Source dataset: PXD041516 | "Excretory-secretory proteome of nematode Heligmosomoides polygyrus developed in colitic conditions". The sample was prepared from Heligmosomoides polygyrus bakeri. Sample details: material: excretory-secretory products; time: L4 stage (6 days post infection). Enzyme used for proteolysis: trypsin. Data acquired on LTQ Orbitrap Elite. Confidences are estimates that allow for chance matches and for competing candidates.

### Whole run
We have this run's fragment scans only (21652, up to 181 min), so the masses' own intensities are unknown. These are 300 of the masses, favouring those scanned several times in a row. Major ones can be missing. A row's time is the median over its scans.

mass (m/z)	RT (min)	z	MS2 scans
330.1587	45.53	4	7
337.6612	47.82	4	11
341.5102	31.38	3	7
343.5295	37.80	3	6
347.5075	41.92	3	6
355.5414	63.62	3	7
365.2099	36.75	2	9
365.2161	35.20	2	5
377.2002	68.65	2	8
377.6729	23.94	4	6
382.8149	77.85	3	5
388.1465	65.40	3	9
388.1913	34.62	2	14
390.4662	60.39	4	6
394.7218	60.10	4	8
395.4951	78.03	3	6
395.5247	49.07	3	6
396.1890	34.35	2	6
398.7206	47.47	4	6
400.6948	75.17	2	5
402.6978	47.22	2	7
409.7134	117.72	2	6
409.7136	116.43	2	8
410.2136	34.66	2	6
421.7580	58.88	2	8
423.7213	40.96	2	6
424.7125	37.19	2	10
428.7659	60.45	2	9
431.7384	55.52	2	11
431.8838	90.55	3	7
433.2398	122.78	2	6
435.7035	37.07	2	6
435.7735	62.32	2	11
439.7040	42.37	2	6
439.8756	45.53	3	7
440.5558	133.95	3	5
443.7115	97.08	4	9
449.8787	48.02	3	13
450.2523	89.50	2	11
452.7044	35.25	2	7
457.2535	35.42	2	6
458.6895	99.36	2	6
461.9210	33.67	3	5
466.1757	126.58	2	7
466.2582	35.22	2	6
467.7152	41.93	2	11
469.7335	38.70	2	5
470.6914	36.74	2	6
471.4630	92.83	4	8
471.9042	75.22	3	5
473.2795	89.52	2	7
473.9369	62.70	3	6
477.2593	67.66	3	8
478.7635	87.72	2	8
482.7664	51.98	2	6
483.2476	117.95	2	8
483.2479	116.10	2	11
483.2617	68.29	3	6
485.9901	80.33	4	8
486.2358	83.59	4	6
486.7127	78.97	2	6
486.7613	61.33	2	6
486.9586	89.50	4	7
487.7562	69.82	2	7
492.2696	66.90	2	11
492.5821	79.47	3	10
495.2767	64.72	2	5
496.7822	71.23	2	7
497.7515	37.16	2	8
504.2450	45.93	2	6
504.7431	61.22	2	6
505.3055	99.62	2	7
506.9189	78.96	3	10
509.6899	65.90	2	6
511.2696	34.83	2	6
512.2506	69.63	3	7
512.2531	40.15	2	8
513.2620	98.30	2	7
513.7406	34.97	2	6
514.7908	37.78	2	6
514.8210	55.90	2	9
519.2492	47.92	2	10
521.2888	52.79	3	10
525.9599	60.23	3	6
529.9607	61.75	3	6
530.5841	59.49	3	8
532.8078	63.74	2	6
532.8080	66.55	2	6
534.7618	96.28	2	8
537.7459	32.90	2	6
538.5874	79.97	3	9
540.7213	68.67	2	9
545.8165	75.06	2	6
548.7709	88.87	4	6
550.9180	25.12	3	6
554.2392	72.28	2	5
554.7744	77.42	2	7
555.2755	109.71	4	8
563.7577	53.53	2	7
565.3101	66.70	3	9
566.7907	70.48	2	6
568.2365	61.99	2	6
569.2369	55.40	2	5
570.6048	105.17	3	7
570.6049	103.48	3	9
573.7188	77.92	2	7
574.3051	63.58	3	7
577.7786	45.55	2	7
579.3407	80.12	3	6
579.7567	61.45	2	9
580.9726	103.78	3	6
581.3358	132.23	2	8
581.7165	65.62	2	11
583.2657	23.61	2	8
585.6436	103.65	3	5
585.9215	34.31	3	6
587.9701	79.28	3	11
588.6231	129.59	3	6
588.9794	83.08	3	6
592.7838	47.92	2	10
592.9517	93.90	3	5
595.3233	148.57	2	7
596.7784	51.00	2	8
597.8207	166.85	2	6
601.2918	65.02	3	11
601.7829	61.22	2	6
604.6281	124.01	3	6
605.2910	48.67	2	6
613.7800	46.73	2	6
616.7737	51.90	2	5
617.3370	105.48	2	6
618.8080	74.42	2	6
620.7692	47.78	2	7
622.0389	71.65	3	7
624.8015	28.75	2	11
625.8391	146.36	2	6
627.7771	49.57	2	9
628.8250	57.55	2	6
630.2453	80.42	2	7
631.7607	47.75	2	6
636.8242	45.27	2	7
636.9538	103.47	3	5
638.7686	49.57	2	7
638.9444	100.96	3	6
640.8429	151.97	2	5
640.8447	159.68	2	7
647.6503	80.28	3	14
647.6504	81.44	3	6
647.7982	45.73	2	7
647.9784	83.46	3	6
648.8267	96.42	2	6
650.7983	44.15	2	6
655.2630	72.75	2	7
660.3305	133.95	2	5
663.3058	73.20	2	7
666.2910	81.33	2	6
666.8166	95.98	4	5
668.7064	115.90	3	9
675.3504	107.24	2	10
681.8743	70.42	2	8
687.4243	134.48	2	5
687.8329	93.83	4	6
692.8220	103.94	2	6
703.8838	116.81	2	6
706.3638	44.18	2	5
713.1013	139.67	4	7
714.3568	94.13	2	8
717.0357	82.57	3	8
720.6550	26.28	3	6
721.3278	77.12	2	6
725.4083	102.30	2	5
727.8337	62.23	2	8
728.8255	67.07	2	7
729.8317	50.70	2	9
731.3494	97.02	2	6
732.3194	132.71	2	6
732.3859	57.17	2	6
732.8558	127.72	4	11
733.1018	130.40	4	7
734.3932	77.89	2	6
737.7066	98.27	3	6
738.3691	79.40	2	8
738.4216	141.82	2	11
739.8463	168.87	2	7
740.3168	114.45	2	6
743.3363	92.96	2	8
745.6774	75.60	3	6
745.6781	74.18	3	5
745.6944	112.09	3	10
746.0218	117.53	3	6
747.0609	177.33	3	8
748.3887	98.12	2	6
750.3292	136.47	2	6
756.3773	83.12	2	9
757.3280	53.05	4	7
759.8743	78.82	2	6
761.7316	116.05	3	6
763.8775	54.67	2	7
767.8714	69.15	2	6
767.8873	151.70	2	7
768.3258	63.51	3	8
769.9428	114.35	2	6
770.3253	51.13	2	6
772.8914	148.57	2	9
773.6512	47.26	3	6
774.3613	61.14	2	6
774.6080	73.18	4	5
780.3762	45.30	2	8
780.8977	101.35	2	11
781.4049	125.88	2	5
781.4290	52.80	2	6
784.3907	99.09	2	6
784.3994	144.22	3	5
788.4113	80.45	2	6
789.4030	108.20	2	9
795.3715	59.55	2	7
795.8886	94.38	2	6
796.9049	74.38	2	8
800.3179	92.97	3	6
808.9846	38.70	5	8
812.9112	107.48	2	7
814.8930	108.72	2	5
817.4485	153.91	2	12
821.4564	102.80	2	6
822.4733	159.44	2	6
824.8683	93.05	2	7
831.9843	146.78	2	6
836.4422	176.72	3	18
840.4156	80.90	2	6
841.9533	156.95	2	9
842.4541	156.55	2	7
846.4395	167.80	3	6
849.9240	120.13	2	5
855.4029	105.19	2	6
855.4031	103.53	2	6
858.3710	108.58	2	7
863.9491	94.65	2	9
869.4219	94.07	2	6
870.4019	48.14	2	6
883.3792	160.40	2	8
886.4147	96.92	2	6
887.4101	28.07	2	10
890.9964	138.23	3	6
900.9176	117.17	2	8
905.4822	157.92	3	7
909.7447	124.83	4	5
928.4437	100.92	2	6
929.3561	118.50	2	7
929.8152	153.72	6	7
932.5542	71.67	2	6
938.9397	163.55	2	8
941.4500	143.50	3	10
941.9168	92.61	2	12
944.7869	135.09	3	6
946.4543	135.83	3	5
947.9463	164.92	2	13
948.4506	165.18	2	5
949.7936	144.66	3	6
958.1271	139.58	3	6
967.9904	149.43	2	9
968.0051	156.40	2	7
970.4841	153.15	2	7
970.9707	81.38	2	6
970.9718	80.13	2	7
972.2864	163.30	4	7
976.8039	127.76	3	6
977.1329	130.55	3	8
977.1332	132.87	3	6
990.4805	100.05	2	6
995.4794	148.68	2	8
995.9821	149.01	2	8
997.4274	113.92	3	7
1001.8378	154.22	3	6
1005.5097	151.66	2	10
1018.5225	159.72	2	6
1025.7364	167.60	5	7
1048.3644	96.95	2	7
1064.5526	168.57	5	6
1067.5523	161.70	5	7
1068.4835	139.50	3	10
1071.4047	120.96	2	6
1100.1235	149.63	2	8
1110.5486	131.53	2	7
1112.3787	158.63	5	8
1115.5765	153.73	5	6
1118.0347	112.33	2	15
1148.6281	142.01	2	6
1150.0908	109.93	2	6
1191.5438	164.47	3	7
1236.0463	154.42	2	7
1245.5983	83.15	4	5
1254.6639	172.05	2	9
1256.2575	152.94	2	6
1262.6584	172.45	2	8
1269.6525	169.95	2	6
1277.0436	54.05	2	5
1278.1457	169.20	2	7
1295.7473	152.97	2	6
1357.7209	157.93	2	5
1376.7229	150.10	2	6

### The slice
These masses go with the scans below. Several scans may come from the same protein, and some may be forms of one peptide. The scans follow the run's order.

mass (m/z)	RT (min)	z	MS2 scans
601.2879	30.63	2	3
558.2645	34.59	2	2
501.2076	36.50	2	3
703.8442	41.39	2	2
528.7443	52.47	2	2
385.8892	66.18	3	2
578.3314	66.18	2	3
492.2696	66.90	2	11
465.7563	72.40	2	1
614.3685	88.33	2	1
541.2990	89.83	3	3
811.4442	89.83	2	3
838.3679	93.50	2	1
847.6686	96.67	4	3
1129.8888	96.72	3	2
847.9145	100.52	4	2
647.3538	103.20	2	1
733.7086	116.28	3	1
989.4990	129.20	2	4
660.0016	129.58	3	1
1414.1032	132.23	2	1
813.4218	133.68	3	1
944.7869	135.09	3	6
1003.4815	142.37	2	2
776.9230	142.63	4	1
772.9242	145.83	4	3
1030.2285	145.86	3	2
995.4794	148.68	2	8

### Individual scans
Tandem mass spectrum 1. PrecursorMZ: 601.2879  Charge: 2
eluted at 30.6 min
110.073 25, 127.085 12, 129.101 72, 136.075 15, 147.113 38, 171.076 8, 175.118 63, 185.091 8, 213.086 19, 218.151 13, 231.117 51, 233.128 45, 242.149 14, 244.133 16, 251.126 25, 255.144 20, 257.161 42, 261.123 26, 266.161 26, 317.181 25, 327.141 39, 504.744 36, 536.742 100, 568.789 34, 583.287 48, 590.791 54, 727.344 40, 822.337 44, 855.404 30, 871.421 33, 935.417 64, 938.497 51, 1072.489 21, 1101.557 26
Interpreted peaks: 147.113 is y1, 822.337 is y6, 935.417 is y7, 536.742 is y8^2+, 266.161 is b2, 129.101 is y1-H2O, 871.421 is y7-CH4SO, 504.744 is y8-CH4SO^2+, 727.344 is b6-NH3, 568.789 is precursor-CH4SO^2+, 110.073 is imm H, 136.075 is imm Y
Call: KHLYDSM(+15.99)YK with an M+1 precursor - 90%
From: Carboxylic ester hydrolase (ACE-1, F6LW93)

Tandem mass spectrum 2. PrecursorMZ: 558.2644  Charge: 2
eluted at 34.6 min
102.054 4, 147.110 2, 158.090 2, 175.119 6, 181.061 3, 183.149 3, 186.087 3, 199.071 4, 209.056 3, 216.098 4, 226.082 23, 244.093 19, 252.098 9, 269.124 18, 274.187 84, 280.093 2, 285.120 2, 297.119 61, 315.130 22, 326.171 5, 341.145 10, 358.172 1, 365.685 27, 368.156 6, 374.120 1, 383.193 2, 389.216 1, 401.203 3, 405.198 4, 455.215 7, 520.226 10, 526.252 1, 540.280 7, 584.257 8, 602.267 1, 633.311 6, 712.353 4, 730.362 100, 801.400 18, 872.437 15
Interpreted peaks: 405.198 is y3, 520.226 is y4, 633.311 is y5, 730.362 is y6, 365.685 is y6^2+, 801.400 is y7, 401.203 is y7^2+, 872.437 is y8, 244.093 is b2, 315.130 is b3, 712.353 is y6-H2O, 226.082 is b2-H2O, 297.119 is b3-H2O, 368.156 is b4-H2O, 102.054 is a1, 216.098 is a2, 186.087 is internal-NA, 326.171 is internal-PLD, 374.120 is internal-DEE, 455.215 is internal-PLDE, 584.257 is internal-PLDEE
Call: ENAAPLDEEK - 99%
From: Carboxylic ester hydrolase (ACE-1, F6LW93)

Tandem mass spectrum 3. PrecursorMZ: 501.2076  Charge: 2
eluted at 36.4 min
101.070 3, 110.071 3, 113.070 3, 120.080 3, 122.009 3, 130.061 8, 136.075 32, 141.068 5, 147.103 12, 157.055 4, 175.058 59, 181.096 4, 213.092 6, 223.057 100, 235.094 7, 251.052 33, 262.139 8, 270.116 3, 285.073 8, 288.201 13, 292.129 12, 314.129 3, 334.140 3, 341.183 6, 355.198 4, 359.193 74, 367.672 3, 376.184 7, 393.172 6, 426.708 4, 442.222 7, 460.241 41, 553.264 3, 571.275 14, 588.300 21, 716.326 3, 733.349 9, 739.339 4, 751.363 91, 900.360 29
Interpreted peaks: 262.139 is y2, 359.193 is y3, 460.241 is y4, 588.300 is y5, 751.363 is y6, 376.184 is y6^2+, 900.360 is y7, 251.052 is b2, 341.183 is y3-H2O, 571.275 is y5-NH3, 733.349 is y6-H2O, 367.672 is y6-NH3^2+, 223.057 is a2, 292.129 is internal-YQ, 101.070 is imm Q, 136.075 is imm Y
Call: TC(+45.99)YQTPDK - 99%
From: Carboxylic ester hydrolase (ACE-1, F6LW93)

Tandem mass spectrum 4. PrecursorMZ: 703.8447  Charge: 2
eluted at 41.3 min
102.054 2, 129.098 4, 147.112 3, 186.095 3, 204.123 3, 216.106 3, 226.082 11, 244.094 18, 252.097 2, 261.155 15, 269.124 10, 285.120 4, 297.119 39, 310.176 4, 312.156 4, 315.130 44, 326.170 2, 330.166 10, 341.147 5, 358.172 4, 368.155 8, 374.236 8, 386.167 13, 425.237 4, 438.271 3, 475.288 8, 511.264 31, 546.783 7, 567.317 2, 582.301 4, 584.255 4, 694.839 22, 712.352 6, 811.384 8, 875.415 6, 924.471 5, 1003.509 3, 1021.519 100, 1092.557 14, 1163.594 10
Relative to scan 2, this peptide measures about 291.16 Da heavier. Shared peaks include scan 2's b2 and b3. Shifted by that mass, divided by the ion's charge: scan 2's y4 to 811.384 (y6 here), y5 to 924.471 (y7 here), y6 to 1021.519 (y8 here), y6^2+ to 511.264 (y8^2+ here), y7 to 1092.557 (y9 here).
Interpreted peaks: 147.112 is y1, 310.176 is y2, 438.271 is y3, 567.317 is y4, 811.384 is y6, 924.471 is y7, 1021.519 is y8, 511.264 is y8^2+, 1092.557 is y9, 546.783 is y9^2+, 1163.594 is y10, 582.301 is y10^2+, 244.094 is b2, 315.130 is b3, 386.167 is b4, 1003.509 is y8-H2O, 226.082 is b2-H2O, 297.119 is b3-H2O, 368.155 is b4-H2O, 102.054 is a1, 358.172 is a4, 694.839 is precursor-H2O^2+, 326.170 is internal-PLD, 584.255 is internal-PLDEE, 712.352 is internal-PLDEEK
Call: ENAAPLDEEKYK - 99%
From: Carboxylic ester hydrolase (ACE-1, F6LW93)

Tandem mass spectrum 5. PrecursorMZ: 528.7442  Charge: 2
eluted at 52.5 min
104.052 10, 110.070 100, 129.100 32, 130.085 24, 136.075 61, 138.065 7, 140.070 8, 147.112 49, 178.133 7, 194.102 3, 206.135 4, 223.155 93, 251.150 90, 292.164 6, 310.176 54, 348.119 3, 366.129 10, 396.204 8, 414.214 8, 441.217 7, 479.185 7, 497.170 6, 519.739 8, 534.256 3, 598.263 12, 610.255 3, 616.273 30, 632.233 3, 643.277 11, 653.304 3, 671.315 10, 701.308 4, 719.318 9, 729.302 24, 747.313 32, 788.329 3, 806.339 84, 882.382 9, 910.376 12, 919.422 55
Interpreted peaks: 147.112 is y1, 310.176 is y2, 441.217 is y3, 643.277 is y5, 806.339 is y6, 919.422 is y7, 251.150 is b2, 414.214 is b3, 616.273 is b5, 747.313 is b6, 910.376 is b7, 130.085 is y1-NH3, 292.164 is y2-H2O, 788.329 is y6-H2O, 396.204 is b3-H2O, 598.263 is b5-H2O, 729.302 is b6-H2O, 223.155 is a2, 719.318 is a6, 882.382 is a7, 519.739 is precursor-H2O^2+, 348.119 is internal-YDS-H2O, 366.129 is internal-YDS, 497.170 is internal-YDSM, 104.052 is imm M, 110.070 is imm H, 136.075 is imm Y
Call: HLYDSMYK - 99%
From: Carboxylic ester hydrolase (ACE-1, F6LW93)

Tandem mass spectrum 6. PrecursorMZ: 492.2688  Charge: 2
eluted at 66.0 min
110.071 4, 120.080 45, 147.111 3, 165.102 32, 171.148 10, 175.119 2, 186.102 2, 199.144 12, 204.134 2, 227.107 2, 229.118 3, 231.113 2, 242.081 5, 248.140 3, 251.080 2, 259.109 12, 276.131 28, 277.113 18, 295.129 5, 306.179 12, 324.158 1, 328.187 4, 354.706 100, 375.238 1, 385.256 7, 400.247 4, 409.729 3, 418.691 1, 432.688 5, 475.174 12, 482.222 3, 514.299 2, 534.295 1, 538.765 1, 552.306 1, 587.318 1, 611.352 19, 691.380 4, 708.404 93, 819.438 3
Interpreted peaks: 175.119 is y1, 385.256 is y3, 514.299 is y4, 611.352 is y5, 306.179 is y5^2+, 708.404 is y6, 354.706 is y6^2+, 276.131 is b2, 691.380 is y6-NH3, 819.438 is y7-NH3, 409.729 is y7-H2O^2+, 259.109 is b2-NH3, 248.140 is a2, 324.158 is internal-PPE, 534.295 is internal-PPEPI, 120.080 is imm F
Call: FQPPEPIR - 90%
From: Carboxylic ester hydrolase (ACE-1, F6LW93)

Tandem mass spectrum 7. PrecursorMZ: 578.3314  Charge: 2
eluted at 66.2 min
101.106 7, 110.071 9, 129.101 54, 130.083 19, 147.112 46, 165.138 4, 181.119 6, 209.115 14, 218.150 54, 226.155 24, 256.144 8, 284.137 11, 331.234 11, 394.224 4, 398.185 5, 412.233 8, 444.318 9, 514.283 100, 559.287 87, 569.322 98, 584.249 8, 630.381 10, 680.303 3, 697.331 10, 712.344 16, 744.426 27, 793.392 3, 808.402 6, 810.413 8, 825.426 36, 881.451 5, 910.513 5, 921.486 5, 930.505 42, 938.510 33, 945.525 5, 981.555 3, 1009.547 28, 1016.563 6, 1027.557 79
Interpreted peaks: 147.112 is y1, 218.150 is y2, 331.234 is y3, 444.318 is y4, 630.381 is y6, 744.426 is y7, 930.505 is y8, 1027.557 is y9, 514.283 is y9^2+, 226.155 is b2, 412.233 is b3, 712.344 is b6, 825.426 is b7, 938.510 is b8, 1009.547 is b9, 129.101 is y1-H2O, 394.224 is b3-H2O, 808.402 is b7-NH3, 921.486 is b8-NH3, 101.106 is a1, 910.513 is a8, 981.555 is a9, 569.322 is precursor-H2O^2+, 256.144 is internal-PW-CO, 284.137 is internal-PW, 398.185 is internal-PWN, 584.249 is internal-PWNGE, 697.331 is internal-PWNGEL
Call: KPWNGELLAK - 99%
From: Carboxylic ester hydrolase (ACE-1, F6LW93)

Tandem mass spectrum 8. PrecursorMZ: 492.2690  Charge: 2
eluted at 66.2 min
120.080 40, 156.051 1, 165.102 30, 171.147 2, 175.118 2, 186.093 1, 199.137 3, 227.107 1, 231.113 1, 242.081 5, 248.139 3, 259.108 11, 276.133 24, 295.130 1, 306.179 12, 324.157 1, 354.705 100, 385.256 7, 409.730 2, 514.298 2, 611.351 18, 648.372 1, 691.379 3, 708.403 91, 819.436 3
Same precursor as scan 6 and at about the same time. Shared peaks include scan 6's b2, y1, y3, y4, y5, y5^2+, y6 and y6^2+.
Interpreted peaks: 175.118 is y1, 385.256 is y3, 514.298 is y4, 611.351 is y5, 306.179 is y5^2+, 708.403 is y6, 354.705 is y6^2+, 276.133 is b2, 691.379 is y6-NH3, 819.436 is y7-NH3, 409.730 is y7-H2O^2+, 259.108 is b2-NH3, 248.139 is a2, 324.157 is internal-PPE, 120.080 is imm F
Call: FQPPEPIR - 95%
From: Carboxylic ester hydrolase (ACE-1, F6LW93)

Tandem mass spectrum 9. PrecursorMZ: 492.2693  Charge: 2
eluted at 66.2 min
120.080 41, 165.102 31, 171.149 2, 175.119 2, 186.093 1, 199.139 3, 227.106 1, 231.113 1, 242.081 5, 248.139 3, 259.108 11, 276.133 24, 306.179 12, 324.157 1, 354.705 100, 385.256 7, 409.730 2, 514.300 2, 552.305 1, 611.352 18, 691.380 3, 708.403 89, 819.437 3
The same precursor as scan 8 and at about the same time. Shared peaks include scan 8's b2, y1, y3, y4, y5, y5^2+, y6 and y6^2+.
Interpreted peaks: 175.119 is y1, 385.256 is y3, 514.300 is y4, 611.352 is y5, 306.179 is y5^2+, 708.403 is y6, 354.705 is y6^2+, 276.133 is b2, 691.380 is y6-NH3, 819.437 is y7-NH3, 409.730 is y7-H2O^2+, 259.108 is b2-NH3, 248.139 is a2, 324.157 is internal-PPE, 120.080 is imm F
Call: FQPPEPIR - 95%
From: Carboxylic ester hydrolase (ACE-1, F6LW93)

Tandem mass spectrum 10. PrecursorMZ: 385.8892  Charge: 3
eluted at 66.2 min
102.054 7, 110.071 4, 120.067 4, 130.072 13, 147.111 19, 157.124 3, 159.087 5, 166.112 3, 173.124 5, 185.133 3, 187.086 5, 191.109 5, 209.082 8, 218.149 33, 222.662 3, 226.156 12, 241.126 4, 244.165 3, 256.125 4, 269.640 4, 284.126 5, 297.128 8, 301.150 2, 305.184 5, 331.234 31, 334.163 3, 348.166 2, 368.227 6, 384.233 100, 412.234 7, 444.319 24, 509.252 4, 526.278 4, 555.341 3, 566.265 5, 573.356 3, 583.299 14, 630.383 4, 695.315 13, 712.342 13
The same neutral mass as scan 7, in a different charge state and at about the same time. The peaks in common include that scan's b2, b3, b6, y1, y2, y3, y4 and y6.
Interpreted peaks: 147.111 is y1, 218.149 is y2, 331.234 is y3, 444.319 is y4, 222.662 is y4^2+, 573.356 is y5, 630.383 is y6, 226.156 is b2, 412.234 is b3, 526.278 is b4, 583.299 is b5, 712.342 is b6, 509.252 is b4-NH3, 695.315 is b6-NH3, 102.054 is imm E
Call: KPWNGELLAK - 99%
From: Carboxylic ester hydrolase (ACE-1, F6LW93)

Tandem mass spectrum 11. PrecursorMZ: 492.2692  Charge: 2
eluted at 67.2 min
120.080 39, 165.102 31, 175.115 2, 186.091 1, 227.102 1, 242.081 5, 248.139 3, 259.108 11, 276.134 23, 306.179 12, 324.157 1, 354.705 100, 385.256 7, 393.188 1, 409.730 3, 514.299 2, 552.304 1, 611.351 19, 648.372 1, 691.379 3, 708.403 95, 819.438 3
Same precursor as scan 9. Recurring here: that scan's b2, y3, y4, y5, y5^2+, y6 and y6^2+.
Interpreted peaks: 385.256 is y3, 514.299 is y4, 611.351 is y5, 306.179 is y5^2+, 708.403 is y6, 354.705 is y6^2+, 276.134 is b2, 691.379 is y6-NH3, 819.438 is y7-NH3, 409.730 is y7-H2O^2+, 259.108 is b2-NH3, 248.139 is a2, 227.102 is internal-PE, 324.157 is internal-PPE, 120.080 is imm F
Call: FQPPEPIR - 95%
From: Carboxylic ester hydrolase (ACE-1, F6LW93)

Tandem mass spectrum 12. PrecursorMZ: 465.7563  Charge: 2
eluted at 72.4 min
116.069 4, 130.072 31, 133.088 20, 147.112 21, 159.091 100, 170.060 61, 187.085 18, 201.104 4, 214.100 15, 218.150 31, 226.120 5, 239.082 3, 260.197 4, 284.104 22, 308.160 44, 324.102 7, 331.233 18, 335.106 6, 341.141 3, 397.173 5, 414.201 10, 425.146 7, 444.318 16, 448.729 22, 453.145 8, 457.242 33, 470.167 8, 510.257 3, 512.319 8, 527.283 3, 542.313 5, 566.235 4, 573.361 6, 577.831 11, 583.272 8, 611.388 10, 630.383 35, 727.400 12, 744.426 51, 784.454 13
Compared with scan 10, this peptide measures about 225.15 Da lighter. Recurring here: scan 10's y1, y2, y3, y4, y5 and y6.
Interpreted peaks: 147.112 is y1, 218.150 is y2, 331.233 is y3, 444.318 is y4, 573.361 is y5, 630.383 is y6, 744.426 is y7, 727.400 is y7-NH3, 284.104 is b2-NH3, 470.167 is b4-NH3, 457.242 is precursor-NH3^2+, 414.201 is internal-NGEL, 159.091 is imm W
Call: WNGELLAK - 99%
From: Carboxylic ester hydrolase (ACE-1, F6LW93)

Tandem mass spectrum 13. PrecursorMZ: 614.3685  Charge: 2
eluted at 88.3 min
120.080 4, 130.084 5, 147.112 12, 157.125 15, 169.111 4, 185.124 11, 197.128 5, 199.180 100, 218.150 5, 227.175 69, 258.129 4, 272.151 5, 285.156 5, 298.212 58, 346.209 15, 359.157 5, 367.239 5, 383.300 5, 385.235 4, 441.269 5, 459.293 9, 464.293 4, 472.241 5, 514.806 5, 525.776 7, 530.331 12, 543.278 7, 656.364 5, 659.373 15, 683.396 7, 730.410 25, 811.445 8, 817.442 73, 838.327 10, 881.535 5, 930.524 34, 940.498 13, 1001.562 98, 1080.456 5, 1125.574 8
Interpreted peaks: 147.112 is y1, 218.150 is y2, 346.209 is y3, 459.293 is y4, 530.331 is y5, 659.373 is y6, 730.410 is y7, 817.442 is y8, 930.524 is y9, 1001.562 is y10, 227.175 is b2, 298.212 is b3, 199.180 is a2, 359.157 is internal-SAEA
Call: LIALSAEAIQAK - 99%
From: Carboxylic ester hydrolase (ACE-1, F6LW93)

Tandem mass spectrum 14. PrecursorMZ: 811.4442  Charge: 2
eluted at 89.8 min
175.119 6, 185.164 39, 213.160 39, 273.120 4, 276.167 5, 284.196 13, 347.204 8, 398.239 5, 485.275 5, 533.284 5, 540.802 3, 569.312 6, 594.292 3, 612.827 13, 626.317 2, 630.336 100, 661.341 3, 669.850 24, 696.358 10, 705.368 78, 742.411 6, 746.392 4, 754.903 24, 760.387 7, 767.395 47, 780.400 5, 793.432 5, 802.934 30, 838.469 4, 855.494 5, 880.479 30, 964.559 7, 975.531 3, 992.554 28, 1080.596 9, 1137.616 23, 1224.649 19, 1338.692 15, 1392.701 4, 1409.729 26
Interpreted peaks: 175.119 is y1, 276.167 is y2, 347.204 is y3, 533.284 is y4, 630.336 is y5, 767.395 is y6, 880.479 is y7, 1080.596 is y9, 540.802 is y9^2+, 1137.616 is y10, 569.312 is y10^2+, 1224.649 is y11, 612.827 is y11^2+, 1338.692 is y12, 669.850 is y12^2+, 1409.729 is y13, 705.368 is y13^2+, 754.903 is y14^2+, 213.160 is b2, 284.196 is b3, 398.239 is b4, 485.275 is b5, 742.411 is b8, 855.494 is b9, 992.554 is b10, 661.341 is y12-NH3^2+, 1392.701 is y13-NH3, 696.358 is y13-H2O^2+, 746.392 is y14-NH3^2+, 838.469 is b9-NH3, 975.531 is b10-NH3, 185.164 is a2, 964.559 is a10, 802.934 is precursor-NH3^2+, 273.120 is internal-ANS
Call: IVANSGSILHPWATR - 99%
From: Carboxylic ester hydrolase (ACE-1, F6LW93)

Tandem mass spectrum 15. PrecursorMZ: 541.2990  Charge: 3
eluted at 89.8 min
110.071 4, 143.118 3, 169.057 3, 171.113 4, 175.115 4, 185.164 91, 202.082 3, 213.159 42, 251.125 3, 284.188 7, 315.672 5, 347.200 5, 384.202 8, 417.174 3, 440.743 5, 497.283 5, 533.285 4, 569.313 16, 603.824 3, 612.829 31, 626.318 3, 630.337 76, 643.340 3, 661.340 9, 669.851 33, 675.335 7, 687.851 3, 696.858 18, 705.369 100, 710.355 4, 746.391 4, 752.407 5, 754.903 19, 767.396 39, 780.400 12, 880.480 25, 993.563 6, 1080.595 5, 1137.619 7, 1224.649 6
The same neutral mass as scan 14, at another charge and at about the same time. Recurring here: scan 14's y9, y10, y10^2+, y11, y11^2+, y12^2+, y13^2+ and y14^2+.
Interpreted peaks: 347.200 is y3, 533.285 is y4, 630.337 is y5, 315.672 is y5^2+, 767.396 is y6, 384.202 is y6^2+, 880.480 is y7, 440.743 is y7^2+, 993.563 is y8, 497.283 is y8^2+, 1080.595 is y9, 1137.619 is y10, 569.313 is y10^2+, 1224.649 is y11, 612.829 is y11^2+, 669.851 is y12^2+, 705.369 is y13^2+, 754.903 is y14^2+, 213.159 is b2, 603.824 is y11-H2O^2+, 661.340 is y12-NH3^2+, 696.858 is y13-NH3^2+, 746.391 is y14-NH3^2+, 185.164 is a2, 143.118 is internal-VA-CO, 171.113 is internal-VA, 202.082 is internal-NS, 110.071 is imm H
Call: IVANSGSILHPWATR - 99%
From: Carboxylic ester hydrolase (ACE-1, F6LW93)

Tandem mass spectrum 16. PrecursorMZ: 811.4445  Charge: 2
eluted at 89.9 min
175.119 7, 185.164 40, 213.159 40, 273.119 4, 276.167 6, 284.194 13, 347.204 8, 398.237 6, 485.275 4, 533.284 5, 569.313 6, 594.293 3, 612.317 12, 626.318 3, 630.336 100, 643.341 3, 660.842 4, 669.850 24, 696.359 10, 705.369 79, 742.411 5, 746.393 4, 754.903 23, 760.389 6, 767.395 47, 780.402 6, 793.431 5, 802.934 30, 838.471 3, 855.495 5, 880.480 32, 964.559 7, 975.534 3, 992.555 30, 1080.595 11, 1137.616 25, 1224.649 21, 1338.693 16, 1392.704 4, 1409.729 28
The same precursor as scan 14 and at about the same time. Recurring here: scan 14's y10, y10^2+, y11, y12, y12^2+, y13, y13^2+ and y14^2+.
Interpreted peaks: 175.119 is y1, 276.167 is y2, 347.204 is y3, 533.284 is y4, 630.336 is y5, 767.395 is y6, 880.480 is y7, 1080.595 is y9, 1137.616 is y10, 569.313 is y10^2+, 1224.649 is y11, 1338.693 is y12, 669.850 is y12^2+, 1409.729 is y13, 705.369 is y13^2+, 754.903 is y14^2+, 213.159 is b2, 284.194 is b3, 398.237 is b4, 485.275 is b5, 742.411 is b8, 855.495 is b9, 992.555 is b10, 660.842 is y12-H2O^2+, 1392.704 is y13-NH3, 696.359 is y13-H2O^2+, 746.393 is y14-NH3^2+, 838.471 is b9-NH3, 975.534 is b10-NH3, 185.164 is a2, 964.559 is a10, 802.934 is precursor-NH3^2+, 273.119 is internal-ANS
Call: IVANSGSILHPWATR - 99%
From: Carboxylic ester hydrolase (ACE-1, F6LW93)

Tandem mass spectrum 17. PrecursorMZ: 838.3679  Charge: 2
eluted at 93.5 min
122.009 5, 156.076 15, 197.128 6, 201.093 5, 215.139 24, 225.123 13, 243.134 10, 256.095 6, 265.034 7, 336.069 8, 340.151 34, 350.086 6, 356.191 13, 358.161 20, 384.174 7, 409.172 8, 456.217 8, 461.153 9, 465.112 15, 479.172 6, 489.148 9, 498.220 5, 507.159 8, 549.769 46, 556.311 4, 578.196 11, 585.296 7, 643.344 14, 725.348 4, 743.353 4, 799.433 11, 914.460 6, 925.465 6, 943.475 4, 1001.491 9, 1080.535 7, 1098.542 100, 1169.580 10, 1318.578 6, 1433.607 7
Interpreted peaks: 156.076 is y1, 356.191 is y3, 556.311 is y5, 643.344 is y6, 799.433 is y8, 914.460 is y9, 1001.491 is y10, 1098.542 is y11, 1169.580 is y12, 585.296 is y12^2+, 1318.578 is y13, 1433.607 is y14, 243.134 is b2, 358.161 is b3, 507.159 is b4, 578.196 is b5, 1080.535 is y11-H2O, 225.123 is b2-H2O, 340.151 is b3-H2O, 489.148 is b4-H2O, 215.139 is a2, 336.069 is internal-DC(+45.99)A
Call: ELDC(+45.99)APSDGVSTVSIH - 99%
From: Carboxylic ester hydrolase (ACE-1, F6LW93)

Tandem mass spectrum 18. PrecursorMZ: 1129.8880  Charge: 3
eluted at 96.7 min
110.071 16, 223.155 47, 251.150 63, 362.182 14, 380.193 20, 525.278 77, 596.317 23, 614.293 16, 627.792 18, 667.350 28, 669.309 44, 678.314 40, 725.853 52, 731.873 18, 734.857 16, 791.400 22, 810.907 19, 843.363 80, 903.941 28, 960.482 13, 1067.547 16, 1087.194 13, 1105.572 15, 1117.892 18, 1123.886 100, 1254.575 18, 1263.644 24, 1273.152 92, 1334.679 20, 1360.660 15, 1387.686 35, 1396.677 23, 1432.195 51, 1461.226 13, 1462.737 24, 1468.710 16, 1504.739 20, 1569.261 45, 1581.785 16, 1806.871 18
Interpreted peaks: 525.278 is y5, 596.317 is y6, 667.350 is y7, 1105.572 is y11, 1263.644 is y13, 1334.679 is y14, 1462.737 is y16, 731.873 is y16^2+, 810.907 is y18^2+, 1806.871 is y20, 903.941 is y20^2+, 960.482 is y21^2+, 1067.547 is y23^2+, 1273.152 is y27^2+, 1387.686 is y30^2+, 1461.226 is y31^2+, 1504.739 is y32^2+, 1569.261 is y33^2+, 251.150 is b2, 380.193 is b3, 614.293 is b5, 843.363 is b8, 1254.575 is b12, 627.792 is b12^2+, 678.314 is b13^2+, 1468.710 is b14, 734.857 is b14^2+, 1581.785 is b15, 791.400 is b15^2+, 1396.677 is b29^2+, 1432.195 is b30^2+, 362.182 is b3-H2O, 669.309 is b13-H2O^2+, 725.853 is b14-H2O^2+, 223.155 is a2, 1123.886 is precursor-H2O^3+, 110.071 is imm H
Call: HIESFGGDPSQVTLIGESAGAASATSHLAAPGSHK - 99%
From: Carboxylic ester hydrolase (ACE-1, F6LW93)

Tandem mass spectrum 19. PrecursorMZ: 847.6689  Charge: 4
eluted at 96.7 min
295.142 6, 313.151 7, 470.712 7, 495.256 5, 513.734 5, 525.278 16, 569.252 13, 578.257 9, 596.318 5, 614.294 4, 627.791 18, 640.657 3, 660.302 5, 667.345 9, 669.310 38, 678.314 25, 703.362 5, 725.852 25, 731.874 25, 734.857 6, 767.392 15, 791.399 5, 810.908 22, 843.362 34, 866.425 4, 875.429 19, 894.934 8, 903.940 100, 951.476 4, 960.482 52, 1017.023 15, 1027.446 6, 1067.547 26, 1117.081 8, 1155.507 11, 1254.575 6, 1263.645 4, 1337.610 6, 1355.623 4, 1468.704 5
Same neutral mass as scan 18, at another charge and at about the same time. Shared peaks include scan 18's y6, y7, y13, y16^2+, y18^2+, y20^2+, y21^2+ and y23^2+.
Interpreted peaks: 525.278 is y5, 596.318 is y6, 667.345 is y7, 1263.645 is y13, 703.362 is y15^2+, 731.874 is y16^2+, 767.392 is y17^2+, 810.908 is y18^2+, 875.429 is y19^2+, 903.940 is y20^2+, 960.482 is y21^2+, 640.657 is y21^3+, 1017.023 is y22^2+, 1067.547 is y23^2+, 1117.081 is y24^2+, 614.294 is b5, 843.362 is b8, 470.712 is b9^2+, 1027.446 is b10, 1155.507 is b11, 578.257 is b11^2+, 1254.575 is b12, 627.791 is b12^2+, 1355.623 is b13, 678.314 is b13^2+, 1468.704 is b14, 734.857 is b14^2+, 791.399 is b15^2+, 866.425 is y19-H2O^2+, 894.934 is y20-H2O^2+, 951.476 is y21-H2O^2+, 569.252 is b11-H2O^2+, 1337.610 is b13-H2O, 669.310 is b13-H2O^2+, 725.852 is b14-H2O^2+, 295.142 is internal-PSQ-H2O, 313.151 is internal-PSQ
Call: HIESFGGDPSQVTLIGESAGAASATSHLAAPGSHK - 99%
From: Carboxylic ester hydrolase (ACE-1, F6LW93)

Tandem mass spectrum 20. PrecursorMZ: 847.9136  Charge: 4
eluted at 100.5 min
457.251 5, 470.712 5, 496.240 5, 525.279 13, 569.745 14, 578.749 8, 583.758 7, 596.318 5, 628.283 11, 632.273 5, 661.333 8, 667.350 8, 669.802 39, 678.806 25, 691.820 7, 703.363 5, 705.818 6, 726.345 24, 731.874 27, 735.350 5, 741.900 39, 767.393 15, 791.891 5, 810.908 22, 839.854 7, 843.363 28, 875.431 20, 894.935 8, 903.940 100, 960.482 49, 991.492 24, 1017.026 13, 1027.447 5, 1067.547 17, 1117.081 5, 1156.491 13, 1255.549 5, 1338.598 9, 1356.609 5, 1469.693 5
Against scan 19, the neutral mass is about 0.98 Da heavier. The peaks in common include scan 19's y17^2+, y18^2+, y19^2+, y20^2+, y21^2+, y22^2+, y23^2+ and y24^2+. Shifted by that mass, divided by the ion's charge: that scan's b11 to 1156.491, b11^2+ to 578.749, b12 to 1255.549, b12^2+ to 628.283, b13 to 1356.609.
Interpreted peaks: 525.279 is y5, 596.318 is y6, 667.350 is y7, 703.363 is y15^2+, 731.874 is y16^2+, 767.393 is y17^2+, 810.908 is y18^2+, 875.431 is y19^2+, 903.940 is y20^2+, 960.482 is y21^2+, 1017.026 is y22^2+, 1067.547 is y23^2+, 1117.081 is y24^2+, 843.363 is b8, 470.712 is b9^2+, 1027.447 is b10, 1156.491 is b11, 578.749 is b11^2+, 1255.549 is b12, 628.283 is b12^2+, 1356.609 is b13, 678.806 is b13^2+, 1469.693 is b14, 735.350 is b14^2+, 791.891 is b15^2+, 894.935 is y20-H2O^2+, 569.745 is b11-H2O^2+, 1338.598 is b13-H2O, 669.802 is b13-H2O^2+, 726.345 is b14-H2O^2+
Call: HIESFGGDPSQ(+0.98)VTLIGESAGAASATSHLAAPGSHK - 90%
From: Carboxylic ester hydrolase (ACE-1, F6LW93)

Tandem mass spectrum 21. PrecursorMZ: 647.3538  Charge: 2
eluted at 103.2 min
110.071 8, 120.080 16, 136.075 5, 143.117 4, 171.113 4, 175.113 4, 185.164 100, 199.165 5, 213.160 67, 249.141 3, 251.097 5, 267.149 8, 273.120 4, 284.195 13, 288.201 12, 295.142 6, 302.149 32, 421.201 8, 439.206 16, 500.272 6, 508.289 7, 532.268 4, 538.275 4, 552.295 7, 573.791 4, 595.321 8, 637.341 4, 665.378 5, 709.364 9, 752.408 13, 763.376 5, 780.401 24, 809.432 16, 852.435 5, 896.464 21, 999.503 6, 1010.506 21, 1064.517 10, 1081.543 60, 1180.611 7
Relative to scan 14, this peptide measures about 328.18 Da lighter. Shared peaks include scan 14's b2 and b3. Shifted by that mass: scan 14's y5 to 302.149 (y2 here), y6 to 439.206 (y3 here), y7 to 552.295 (y4 here), y9 to 752.408 (y6 here), y10 to 809.432 (y7 here).
Interpreted peaks: 302.149 is y2, 439.206 is y3, 552.295 is y4, 665.378 is y5, 752.408 is y6, 809.432 is y7, 896.464 is y8, 1010.506 is y9, 1081.543 is y10, 1180.611 is y11, 213.160 is b2, 284.195 is b3, 421.201 is y3-H2O, 1064.517 is y10-NH3, 532.268 is y10-H2O^2+, 185.164 is a2, 143.117 is internal-VA-CO, 171.113 is internal-VA, 273.120 is internal-ANS, 110.071 is imm H
Call: IVANSGSILHPW - 99%
From: Carboxylic ester hydrolase (ACE-1, F6LW93)

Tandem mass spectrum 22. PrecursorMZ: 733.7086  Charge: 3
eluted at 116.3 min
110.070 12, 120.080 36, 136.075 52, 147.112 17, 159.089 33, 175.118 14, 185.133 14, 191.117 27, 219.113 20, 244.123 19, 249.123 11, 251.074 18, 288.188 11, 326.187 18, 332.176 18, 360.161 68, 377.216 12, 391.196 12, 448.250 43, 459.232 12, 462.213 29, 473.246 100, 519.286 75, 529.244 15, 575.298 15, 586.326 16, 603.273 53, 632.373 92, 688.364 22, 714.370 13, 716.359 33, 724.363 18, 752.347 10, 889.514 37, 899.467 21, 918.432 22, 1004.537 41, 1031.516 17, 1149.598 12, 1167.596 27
Interpreted peaks: 175.118 is y1, 377.216 is y3, 448.250 is y4, 519.286 is y5, 632.373 is y6, 889.514 is y9, 1004.537 is y10, 1167.596 is y11, 219.113 is b2, 918.432 is b10, 1031.516 is b11, 1149.598 is y11-H2O, 575.298 is y11-H2O^2+, 191.117 is a2, 120.080 is imm F, 136.075 is imm Y
Call: AFSNGSPSLGLYDGTVLAATTR with an M+1 precursor - 90%
From: Carboxylic ester hydrolase (ACE-1, F6LW93)

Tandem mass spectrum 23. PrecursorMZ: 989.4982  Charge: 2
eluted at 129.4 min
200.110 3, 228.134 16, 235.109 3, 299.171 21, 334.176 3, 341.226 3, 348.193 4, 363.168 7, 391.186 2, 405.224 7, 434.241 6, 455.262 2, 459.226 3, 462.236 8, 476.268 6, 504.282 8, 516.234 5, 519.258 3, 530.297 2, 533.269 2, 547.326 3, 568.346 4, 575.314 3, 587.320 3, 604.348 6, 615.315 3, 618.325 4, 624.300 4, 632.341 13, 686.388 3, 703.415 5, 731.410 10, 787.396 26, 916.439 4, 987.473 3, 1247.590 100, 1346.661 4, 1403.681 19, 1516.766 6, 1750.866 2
Interpreted peaks: 787.396 is y7, 916.439 is y8, 987.473 is y9, 1247.590 is y11, 624.300 is y11^2+, 1346.661 is y12, 1403.681 is y13, 1516.766 is y14, 1750.866 is y16, 228.134 is b2, 299.171 is b3, 462.236 is b4, 575.314 is b5, 632.341 is b6, 731.410 is b7, 615.315 is b6-NH3, 434.241 is a4, 547.326 is a5, 604.348 is a6, 703.415 is a7, 235.109 is internal-AY, 334.176 is internal-YLG, 348.193 is internal-AYL, 363.168 is internal-QAY, 516.234 is internal-PVGC(+45.99)L
Call: VQAYLGVPYAEPPVGC(+45.99)LR - 99%
From: Carboxylic ester hydrolase (ACE-1, F6LW93)

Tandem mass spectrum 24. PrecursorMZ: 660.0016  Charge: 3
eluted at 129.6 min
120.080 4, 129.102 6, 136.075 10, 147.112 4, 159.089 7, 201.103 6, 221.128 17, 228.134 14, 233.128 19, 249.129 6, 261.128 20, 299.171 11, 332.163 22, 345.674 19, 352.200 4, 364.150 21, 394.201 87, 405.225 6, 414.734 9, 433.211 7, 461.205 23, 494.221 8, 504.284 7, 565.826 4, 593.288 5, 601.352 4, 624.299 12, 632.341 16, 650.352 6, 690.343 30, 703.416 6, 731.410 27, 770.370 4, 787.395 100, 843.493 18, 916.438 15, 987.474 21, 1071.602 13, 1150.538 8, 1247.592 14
Same neutral mass as scan 23, in a different charge state and at about the same time. Shared peaks include that scan's b3, b6, b7, y7, y8, y9, y11 and y11^2+.
Interpreted peaks: 494.221 is y4, 593.288 is y5, 690.343 is y6, 345.674 is y6^2+, 787.395 is y7, 394.201 is y7^2+, 916.438 is y8, 987.474 is y9, 1150.538 is y10, 1247.592 is y11, 624.299 is y11^2+, 228.134 is b2, 299.171 is b3, 632.341 is b6, 731.410 is b7, 770.370 is y7-NH3, 703.416 is a7, 332.163 is internal-PYA, 364.150 is internal-YAE, 461.205 is internal-PYAE, 136.075 is imm Y
Call: VQAYLGVPYAEPPVGC(+45.99)LR - 99%
From: Carboxylic ester hydrolase (ACE-1, F6LW93)

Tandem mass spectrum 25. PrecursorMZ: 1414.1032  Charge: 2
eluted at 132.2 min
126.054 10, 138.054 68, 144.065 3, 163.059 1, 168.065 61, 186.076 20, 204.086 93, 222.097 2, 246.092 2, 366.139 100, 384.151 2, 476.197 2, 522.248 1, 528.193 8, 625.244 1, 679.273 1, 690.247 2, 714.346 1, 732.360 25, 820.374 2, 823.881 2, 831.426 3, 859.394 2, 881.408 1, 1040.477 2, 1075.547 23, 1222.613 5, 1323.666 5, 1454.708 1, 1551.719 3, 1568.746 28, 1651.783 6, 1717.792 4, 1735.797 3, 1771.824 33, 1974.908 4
Interpreted peaks: 732.360 is y6, 831.426 is y7, 1075.547 is y9, 1222.613 is y10, 1323.666 is y11, 1454.708 is y12, 246.092 is b2, 714.346 is y6-H2O, 476.197 is b4-H2O, 820.374 is b7-NH3, 138.054 is HexNAc fragment, 144.065 is HexNAc fragment, 168.065 is HexNAc-2H2O, 186.076 is HexNAc-H2O, 204.086 is HexNAc, 366.139 is HexHexNAc, 528.193 is Hex2HexNAc, 1568.746 is Y0, 1771.824 is Y1, 1974.908 is Y2
Call: N(+1257.45)MTFPFVPIMEDK with an M+1 precursor - 90%
From: Carboxylic ester hydrolase (ACE-1, F6LW93)

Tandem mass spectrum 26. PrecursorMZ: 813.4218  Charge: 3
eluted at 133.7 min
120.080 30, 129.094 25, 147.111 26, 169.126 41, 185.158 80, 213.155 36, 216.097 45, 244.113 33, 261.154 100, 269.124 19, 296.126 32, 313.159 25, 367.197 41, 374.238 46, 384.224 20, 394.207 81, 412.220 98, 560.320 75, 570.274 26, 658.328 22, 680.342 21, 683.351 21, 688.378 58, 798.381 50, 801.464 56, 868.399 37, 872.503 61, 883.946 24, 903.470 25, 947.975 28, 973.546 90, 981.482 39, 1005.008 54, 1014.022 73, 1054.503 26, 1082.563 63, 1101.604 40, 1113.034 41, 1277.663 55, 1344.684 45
Interpreted peaks: 147.111 is y1, 261.154 is y2, 374.238 is y3, 560.320 is y4, 688.378 is y5, 801.464 is y6, 872.503 is y7, 973.546 is y8, 1101.604 is y9, 1344.684 is y11, 1014.022 is y18^2+, 216.097 is b2, 412.220 is b4, 680.342 is b7, 868.399 is b9, 981.482 is b10, 1005.008 is y18-H2O^2+, 296.126 is b3-NH3, 394.207 is b4-H2O, 384.224 is a4, 269.124 is internal-PGN, 570.274 is internal-PGNMGL
Call: QSPVPGNMGLLDQQTALQWINK - 98%
From: Carboxylic ester hydrolase (ACE-1, F6LW93)

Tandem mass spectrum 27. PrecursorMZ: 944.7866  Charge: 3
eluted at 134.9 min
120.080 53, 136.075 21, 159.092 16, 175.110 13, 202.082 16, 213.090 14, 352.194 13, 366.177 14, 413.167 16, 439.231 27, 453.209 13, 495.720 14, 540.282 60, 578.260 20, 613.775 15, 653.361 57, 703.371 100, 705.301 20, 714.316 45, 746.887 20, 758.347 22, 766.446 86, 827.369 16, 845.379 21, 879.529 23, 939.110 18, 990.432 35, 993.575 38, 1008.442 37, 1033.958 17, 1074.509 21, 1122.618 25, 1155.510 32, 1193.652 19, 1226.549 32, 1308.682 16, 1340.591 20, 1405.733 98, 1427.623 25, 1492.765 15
Interpreted peaks: 439.231 is y3, 540.282 is y4, 653.361 is y5, 766.446 is y6, 879.529 is y7, 993.575 is y8, 1122.618 is y9, 1193.652 is y10, 1308.682 is y11, 1405.733 is y12, 703.371 is y12^2+, 1492.765 is y13, 746.887 is y13^2+, 453.209 is b4, 758.347 is b7, 845.379 is b8, 1008.442 is b9, 1155.510 is b10, 578.260 is b10^2+, 1226.549 is b11, 613.775 is b11^2+, 1340.591 is b12, 1427.623 is b13, 714.316 is b13^2+, 1033.958 is b19^2+, 827.369 is b8-H2O, 990.432 is b9-H2O, 495.720 is b9-H2O^2+, 939.110 is precursor-NH3^3+, 202.082 is internal-NS, 413.167 is internal-PDAE, 120.080 is imm F, 136.075 is imm Y
Call: ESVHSFASYFANSPDAENILLTTYR - 98%
From: Carboxylic ester hydrolase (ACE-1, F6LW93)

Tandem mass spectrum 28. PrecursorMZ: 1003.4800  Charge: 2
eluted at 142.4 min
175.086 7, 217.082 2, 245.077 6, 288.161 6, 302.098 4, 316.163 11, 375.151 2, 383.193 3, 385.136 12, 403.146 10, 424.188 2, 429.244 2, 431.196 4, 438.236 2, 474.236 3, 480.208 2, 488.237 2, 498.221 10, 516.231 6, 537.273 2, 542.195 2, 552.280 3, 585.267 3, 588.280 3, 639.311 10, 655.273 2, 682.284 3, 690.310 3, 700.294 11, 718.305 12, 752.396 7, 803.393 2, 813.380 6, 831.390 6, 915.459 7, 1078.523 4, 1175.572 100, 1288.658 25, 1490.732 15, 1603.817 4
Interpreted peaks: 438.236 is y4, 552.280 is y5, 639.311 is y6, 752.396 is y7, 915.459 is y8, 1078.523 is y9, 1175.572 is y10, 1288.658 is y11, 1490.732 is y12, 1603.817 is y13, 245.077 is b2, 302.098 is b3, 403.146 is b4, 516.231 is b5, 718.305 is b6, 831.390 is b7, 385.136 is b4-H2O, 498.221 is b5-H2O, 700.294 is b6-H2O, 813.380 is b7-H2O, 217.082 is a2, 375.151 is a4, 488.237 is a5, 690.310 is a6, 803.393 is a7, 316.163 is internal-LW(+15.99), 424.188 is internal-PYY, 474.236 is internal-GTLW(+15.99), 537.273 is internal-LPYY
Call: DEGTLW(+15.99)LPYYLSNSGFK - 90%
From: Carboxylic ester hydrolase (ACE-1, F6LW93)

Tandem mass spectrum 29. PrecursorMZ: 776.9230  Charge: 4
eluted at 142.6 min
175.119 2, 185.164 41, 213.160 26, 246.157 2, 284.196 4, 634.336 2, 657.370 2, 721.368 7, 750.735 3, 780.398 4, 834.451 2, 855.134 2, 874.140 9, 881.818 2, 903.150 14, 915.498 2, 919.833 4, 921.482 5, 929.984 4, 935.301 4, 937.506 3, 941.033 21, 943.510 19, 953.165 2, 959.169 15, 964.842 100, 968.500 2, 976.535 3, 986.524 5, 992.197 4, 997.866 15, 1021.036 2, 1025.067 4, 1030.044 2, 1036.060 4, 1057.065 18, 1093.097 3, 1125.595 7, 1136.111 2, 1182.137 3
Compared with scan 15, this peptide measures about 1482.79 Da heavier. Recurring here: scan 15's b2. Moved by the same mass, divided by the ion's charge: scan 15's y5^2+ to 1057.065 (y19^2+ here), y6^2+ to 1125.595 (y20^2+ here), y7^2+ to 1182.137 (y21^2+ here).
Interpreted peaks: 175.119 is y1, 246.157 is y2, 634.336 is y5, 721.368 is y6, 834.451 is y7, 921.482 is y8, 915.498 is y17^2+, 1057.065 is y19^2+, 1125.595 is y20^2+, 750.735 is y20^3+, 1182.137 is y21^2+, 855.134 is y23^3+, 874.140 is y24^3+, 903.150 is y25^3+, 964.842 is y27^3+, 997.866 is y28^3+, 213.160 is b2, 284.196 is b3, 986.524 is b19^2+, 1036.060 is b20^2+, 1136.111 is b22^2+, 657.370 is y6-CH4SO, 1025.067 is y19-CH4SO^2+, 185.164 is a2
Call: IVANSGSILHPWATRPAEAVLSLSM(+15.99)QLAR - 99%
From: Carboxylic ester hydrolase (ACE-1, F6LW93)

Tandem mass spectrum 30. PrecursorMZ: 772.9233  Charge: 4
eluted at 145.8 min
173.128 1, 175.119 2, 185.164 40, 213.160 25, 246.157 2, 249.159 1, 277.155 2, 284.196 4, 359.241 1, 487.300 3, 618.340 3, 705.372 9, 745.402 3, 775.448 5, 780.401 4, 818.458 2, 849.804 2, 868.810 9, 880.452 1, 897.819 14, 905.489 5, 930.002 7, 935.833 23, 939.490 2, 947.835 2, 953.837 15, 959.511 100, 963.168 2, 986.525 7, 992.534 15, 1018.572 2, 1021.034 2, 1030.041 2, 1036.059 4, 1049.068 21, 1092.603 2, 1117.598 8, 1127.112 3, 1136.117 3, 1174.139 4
Compared with scan 29, this peptide measures about 16.00 Da lighter. Shared peaks include that scan's b2, b3, b19^2+, b20^2+, b22^2+, y1 and y2. Moved by the same mass, divided by the ion's charge: scan 29's y5 to 618.340, y6 to 705.372, y7 to 818.458, y8 to 905.489, y19^2+ to 1049.068.
Interpreted peaks: 175.119 is y1, 246.157 is y2, 359.241 is y3, 487.300 is y4, 618.340 is y5, 705.372 is y6, 818.458 is y7, 905.489 is y8, 1018.572 is y9, 1049.068 is y19^2+, 1117.598 is y20^2+, 745.402 is y20^3+, 1174.139 is y21^2+, 849.804 is y23^3+, 868.810 is y24^3+, 897.819 is y25^3+, 935.833 is y26^3+, 959.511 is y27^3+, 213.160 is b2, 284.196 is b3, 986.525 is b19^2+, 1036.059 is b20^2+, 1092.603 is b21^2+, 1136.117 is b22^2+, 1127.112 is b22-H2O^2+, 185.164 is a2
Call: IVANSGSILHPWATRPAEAVLSLSMQLAR - 99%
From: Carboxylic ester hydrolase (ACE-1, F6LW93)

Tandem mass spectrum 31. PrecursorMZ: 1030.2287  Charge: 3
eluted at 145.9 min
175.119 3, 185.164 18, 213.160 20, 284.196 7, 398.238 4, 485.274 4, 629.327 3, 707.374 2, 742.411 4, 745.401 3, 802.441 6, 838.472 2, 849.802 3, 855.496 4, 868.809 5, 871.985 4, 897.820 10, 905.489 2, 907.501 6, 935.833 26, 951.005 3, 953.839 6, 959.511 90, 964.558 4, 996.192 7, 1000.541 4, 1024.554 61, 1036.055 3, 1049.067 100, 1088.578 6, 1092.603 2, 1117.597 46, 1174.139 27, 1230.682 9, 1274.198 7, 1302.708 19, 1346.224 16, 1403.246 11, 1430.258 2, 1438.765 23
Same neutral mass as scan 30, in a different charge state and at about the same time. The peaks in common include that scan's b21^2+, y1, y8, y19^2+, y20^2+, y21^2+, y26^3+ and y27^3+.
Interpreted peaks: 175.119 is y1, 905.489 is y8, 871.985 is y16^2+, 907.501 is y17^2+, 1000.541 is y18^2+, 1049.067 is y19^2+, 1117.597 is y20^2+, 1174.139 is y21^2+, 1230.682 is y22^2+, 1274.198 is y23^2+, 1302.708 is y24^2+, 1346.224 is y25^2+, 1403.246 is y26^2+, 935.833 is y26^3+, 1438.765 is y27^2+, 959.511 is y27^3+, 213.160 is b2, 284.196 is b3, 398.238 is b4, 485.274 is b5, 629.327 is b7, 742.411 is b8, 855.496 is b9, 802.441 is b15^2+, 951.005 is b18^2+, 1036.055 is b20^2+, 1092.603 is b21^2+, 1430.258 is y27-NH3^2+, 838.472 is b9-NH3, 185.164 is a2, 1024.554 is precursor-NH3^3+
Call: IVANSGSILHPWATRPAEAVLSLSMQLAR - 99%
From: Carboxylic ester hydrolase (ACE-1, F6LW93)

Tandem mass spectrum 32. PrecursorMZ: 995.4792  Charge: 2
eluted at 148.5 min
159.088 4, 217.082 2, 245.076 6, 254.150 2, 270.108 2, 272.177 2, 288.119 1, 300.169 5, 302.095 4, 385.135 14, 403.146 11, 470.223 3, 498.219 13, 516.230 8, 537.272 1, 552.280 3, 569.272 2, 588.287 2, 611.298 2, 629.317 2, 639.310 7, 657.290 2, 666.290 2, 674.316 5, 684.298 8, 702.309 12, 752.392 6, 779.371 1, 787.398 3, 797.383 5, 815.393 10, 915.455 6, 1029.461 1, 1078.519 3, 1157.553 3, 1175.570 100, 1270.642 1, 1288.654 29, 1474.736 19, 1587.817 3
Compared with scan 28, the neutral mass is about 16.00 Da lighter. Shared peaks include scan 28's b5, y5, y6, y7, y8, y9, y10 and y11. Shifted by that mass: scan 28's b6 to 702.309, b7 to 815.393, y12 to 1474.736, y13 to 1587.817.
Interpreted peaks: 552.280 is y5, 639.310 is y6, 752.392 is y7, 915.455 is y8, 1078.519 is y9, 1175.570 is y10, 588.287 is y10^2+, 1288.654 is y11, 1474.736 is y12, 1587.817 is y13, 245.076 is b2, 302.095 is b3, 403.146 is b4, 516.230 is b5, 702.309 is b6, 815.393 is b7, 1157.553 is y10-H2O, 1270.642 is y11-H2O, 385.135 is b4-H2O, 498.219 is b5-H2O, 684.298 is b6-H2O, 797.383 is b7-H2O, 217.082 is a2, 674.316 is a6, 787.398 is a7, 270.108 is internal-EGT-H2O, 272.177 is internal-LW-CO, 288.119 is internal-EGT, 300.169 is internal-LW, 537.272 is internal-LPYY
Call: DEGTLWLPYYLSNSGFK - 99%
From: Carboxylic ester hydrolase (ACE-1, F6LW93)

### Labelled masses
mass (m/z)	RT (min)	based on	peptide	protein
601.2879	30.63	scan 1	KHLYDSM(+15.99)YK with an M+1 precursor	ACE-1
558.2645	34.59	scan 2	ENAAPLDEEK	ACE-1
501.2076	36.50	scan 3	TC(+45.99)YQTPDK	ACE-1
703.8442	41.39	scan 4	ENAAPLDEEKYK	ACE-1
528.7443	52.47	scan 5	HLYDSMYK	ACE-1
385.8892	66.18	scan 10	KPWNGELLAK	ACE-1
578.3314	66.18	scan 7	KPWNGELLAK	ACE-1
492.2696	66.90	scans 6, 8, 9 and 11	FQPPEPIR	ACE-1
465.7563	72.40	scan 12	WNGELLAK	ACE-1
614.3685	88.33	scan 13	LIALSAEAIQAK	ACE-1
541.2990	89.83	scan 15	IVANSGSILHPWATR	ACE-1
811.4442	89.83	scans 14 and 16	IVANSGSILHPWATR	ACE-1
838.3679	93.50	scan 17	ELDC(+45.99)APSDGVSTVSIH	ACE-1
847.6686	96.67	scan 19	HIESFGGDPSQVTLIGESAGAASATSHLAAPGSHK	ACE-1
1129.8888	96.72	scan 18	HIESFGGDPSQVTLIGESAGAASATSHLAAPGSHK	ACE-1
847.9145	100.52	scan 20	HIESFGGDPSQ(+0.98)VTLIGESAGAASATSHLAAPGSHK	ACE-1
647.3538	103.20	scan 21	IVANSGSILHPW	ACE-1
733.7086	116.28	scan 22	AFSNGSPSLGLYDGTVLAATTR with an M+1 precursor	ACE-1
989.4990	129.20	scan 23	VQAYLGVPYAEPPVGC(+45.99)LR	ACE-1
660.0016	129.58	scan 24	VQAYLGVPYAEPPVGC(+45.99)LR	ACE-1
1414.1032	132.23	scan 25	N(+1257.45)MTFPFVPIMEDK with an M+1 precursor	ACE-1
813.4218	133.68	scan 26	QSPVPGNMGLLDQQTALQWINK	ACE-1
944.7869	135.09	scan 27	ESVHSFASYFANSPDAENILLTTYR	ACE-1
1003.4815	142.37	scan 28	DEGTLW(+15.99)LPYYLSNSGFK	ACE-1
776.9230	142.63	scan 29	IVANSGSILHPWATRPAEAVLSLSM(+15.99)QLAR	ACE-1
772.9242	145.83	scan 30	IVANSGSILHPWATRPAEAVLSLSMQLAR	ACE-1
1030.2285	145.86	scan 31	IVANSGSILHPWATRPAEAVLSLSMQLAR	ACE-1
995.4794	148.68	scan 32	DEGTLWLPYYLSNSGFK	ACE-1

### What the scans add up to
- Scans 1, 2, 3, 4, 5, 6, 7, 8, 9, 10, 11, 12, 13, 14, 15, 16, 17, 18, 19, 20, 21, 22, 23, 24, 25, 26, 27, 28, 29, 30, 31 and 32: 20 peptides of Carboxylic ester hydrolase (ACE-1, F6LW93). These scans cover residues 48-83, 88-95, 139-160, 181-237, 242-286, 289-300, 311-323, 328-336, 352-368 and 379-415 of its 580 residues.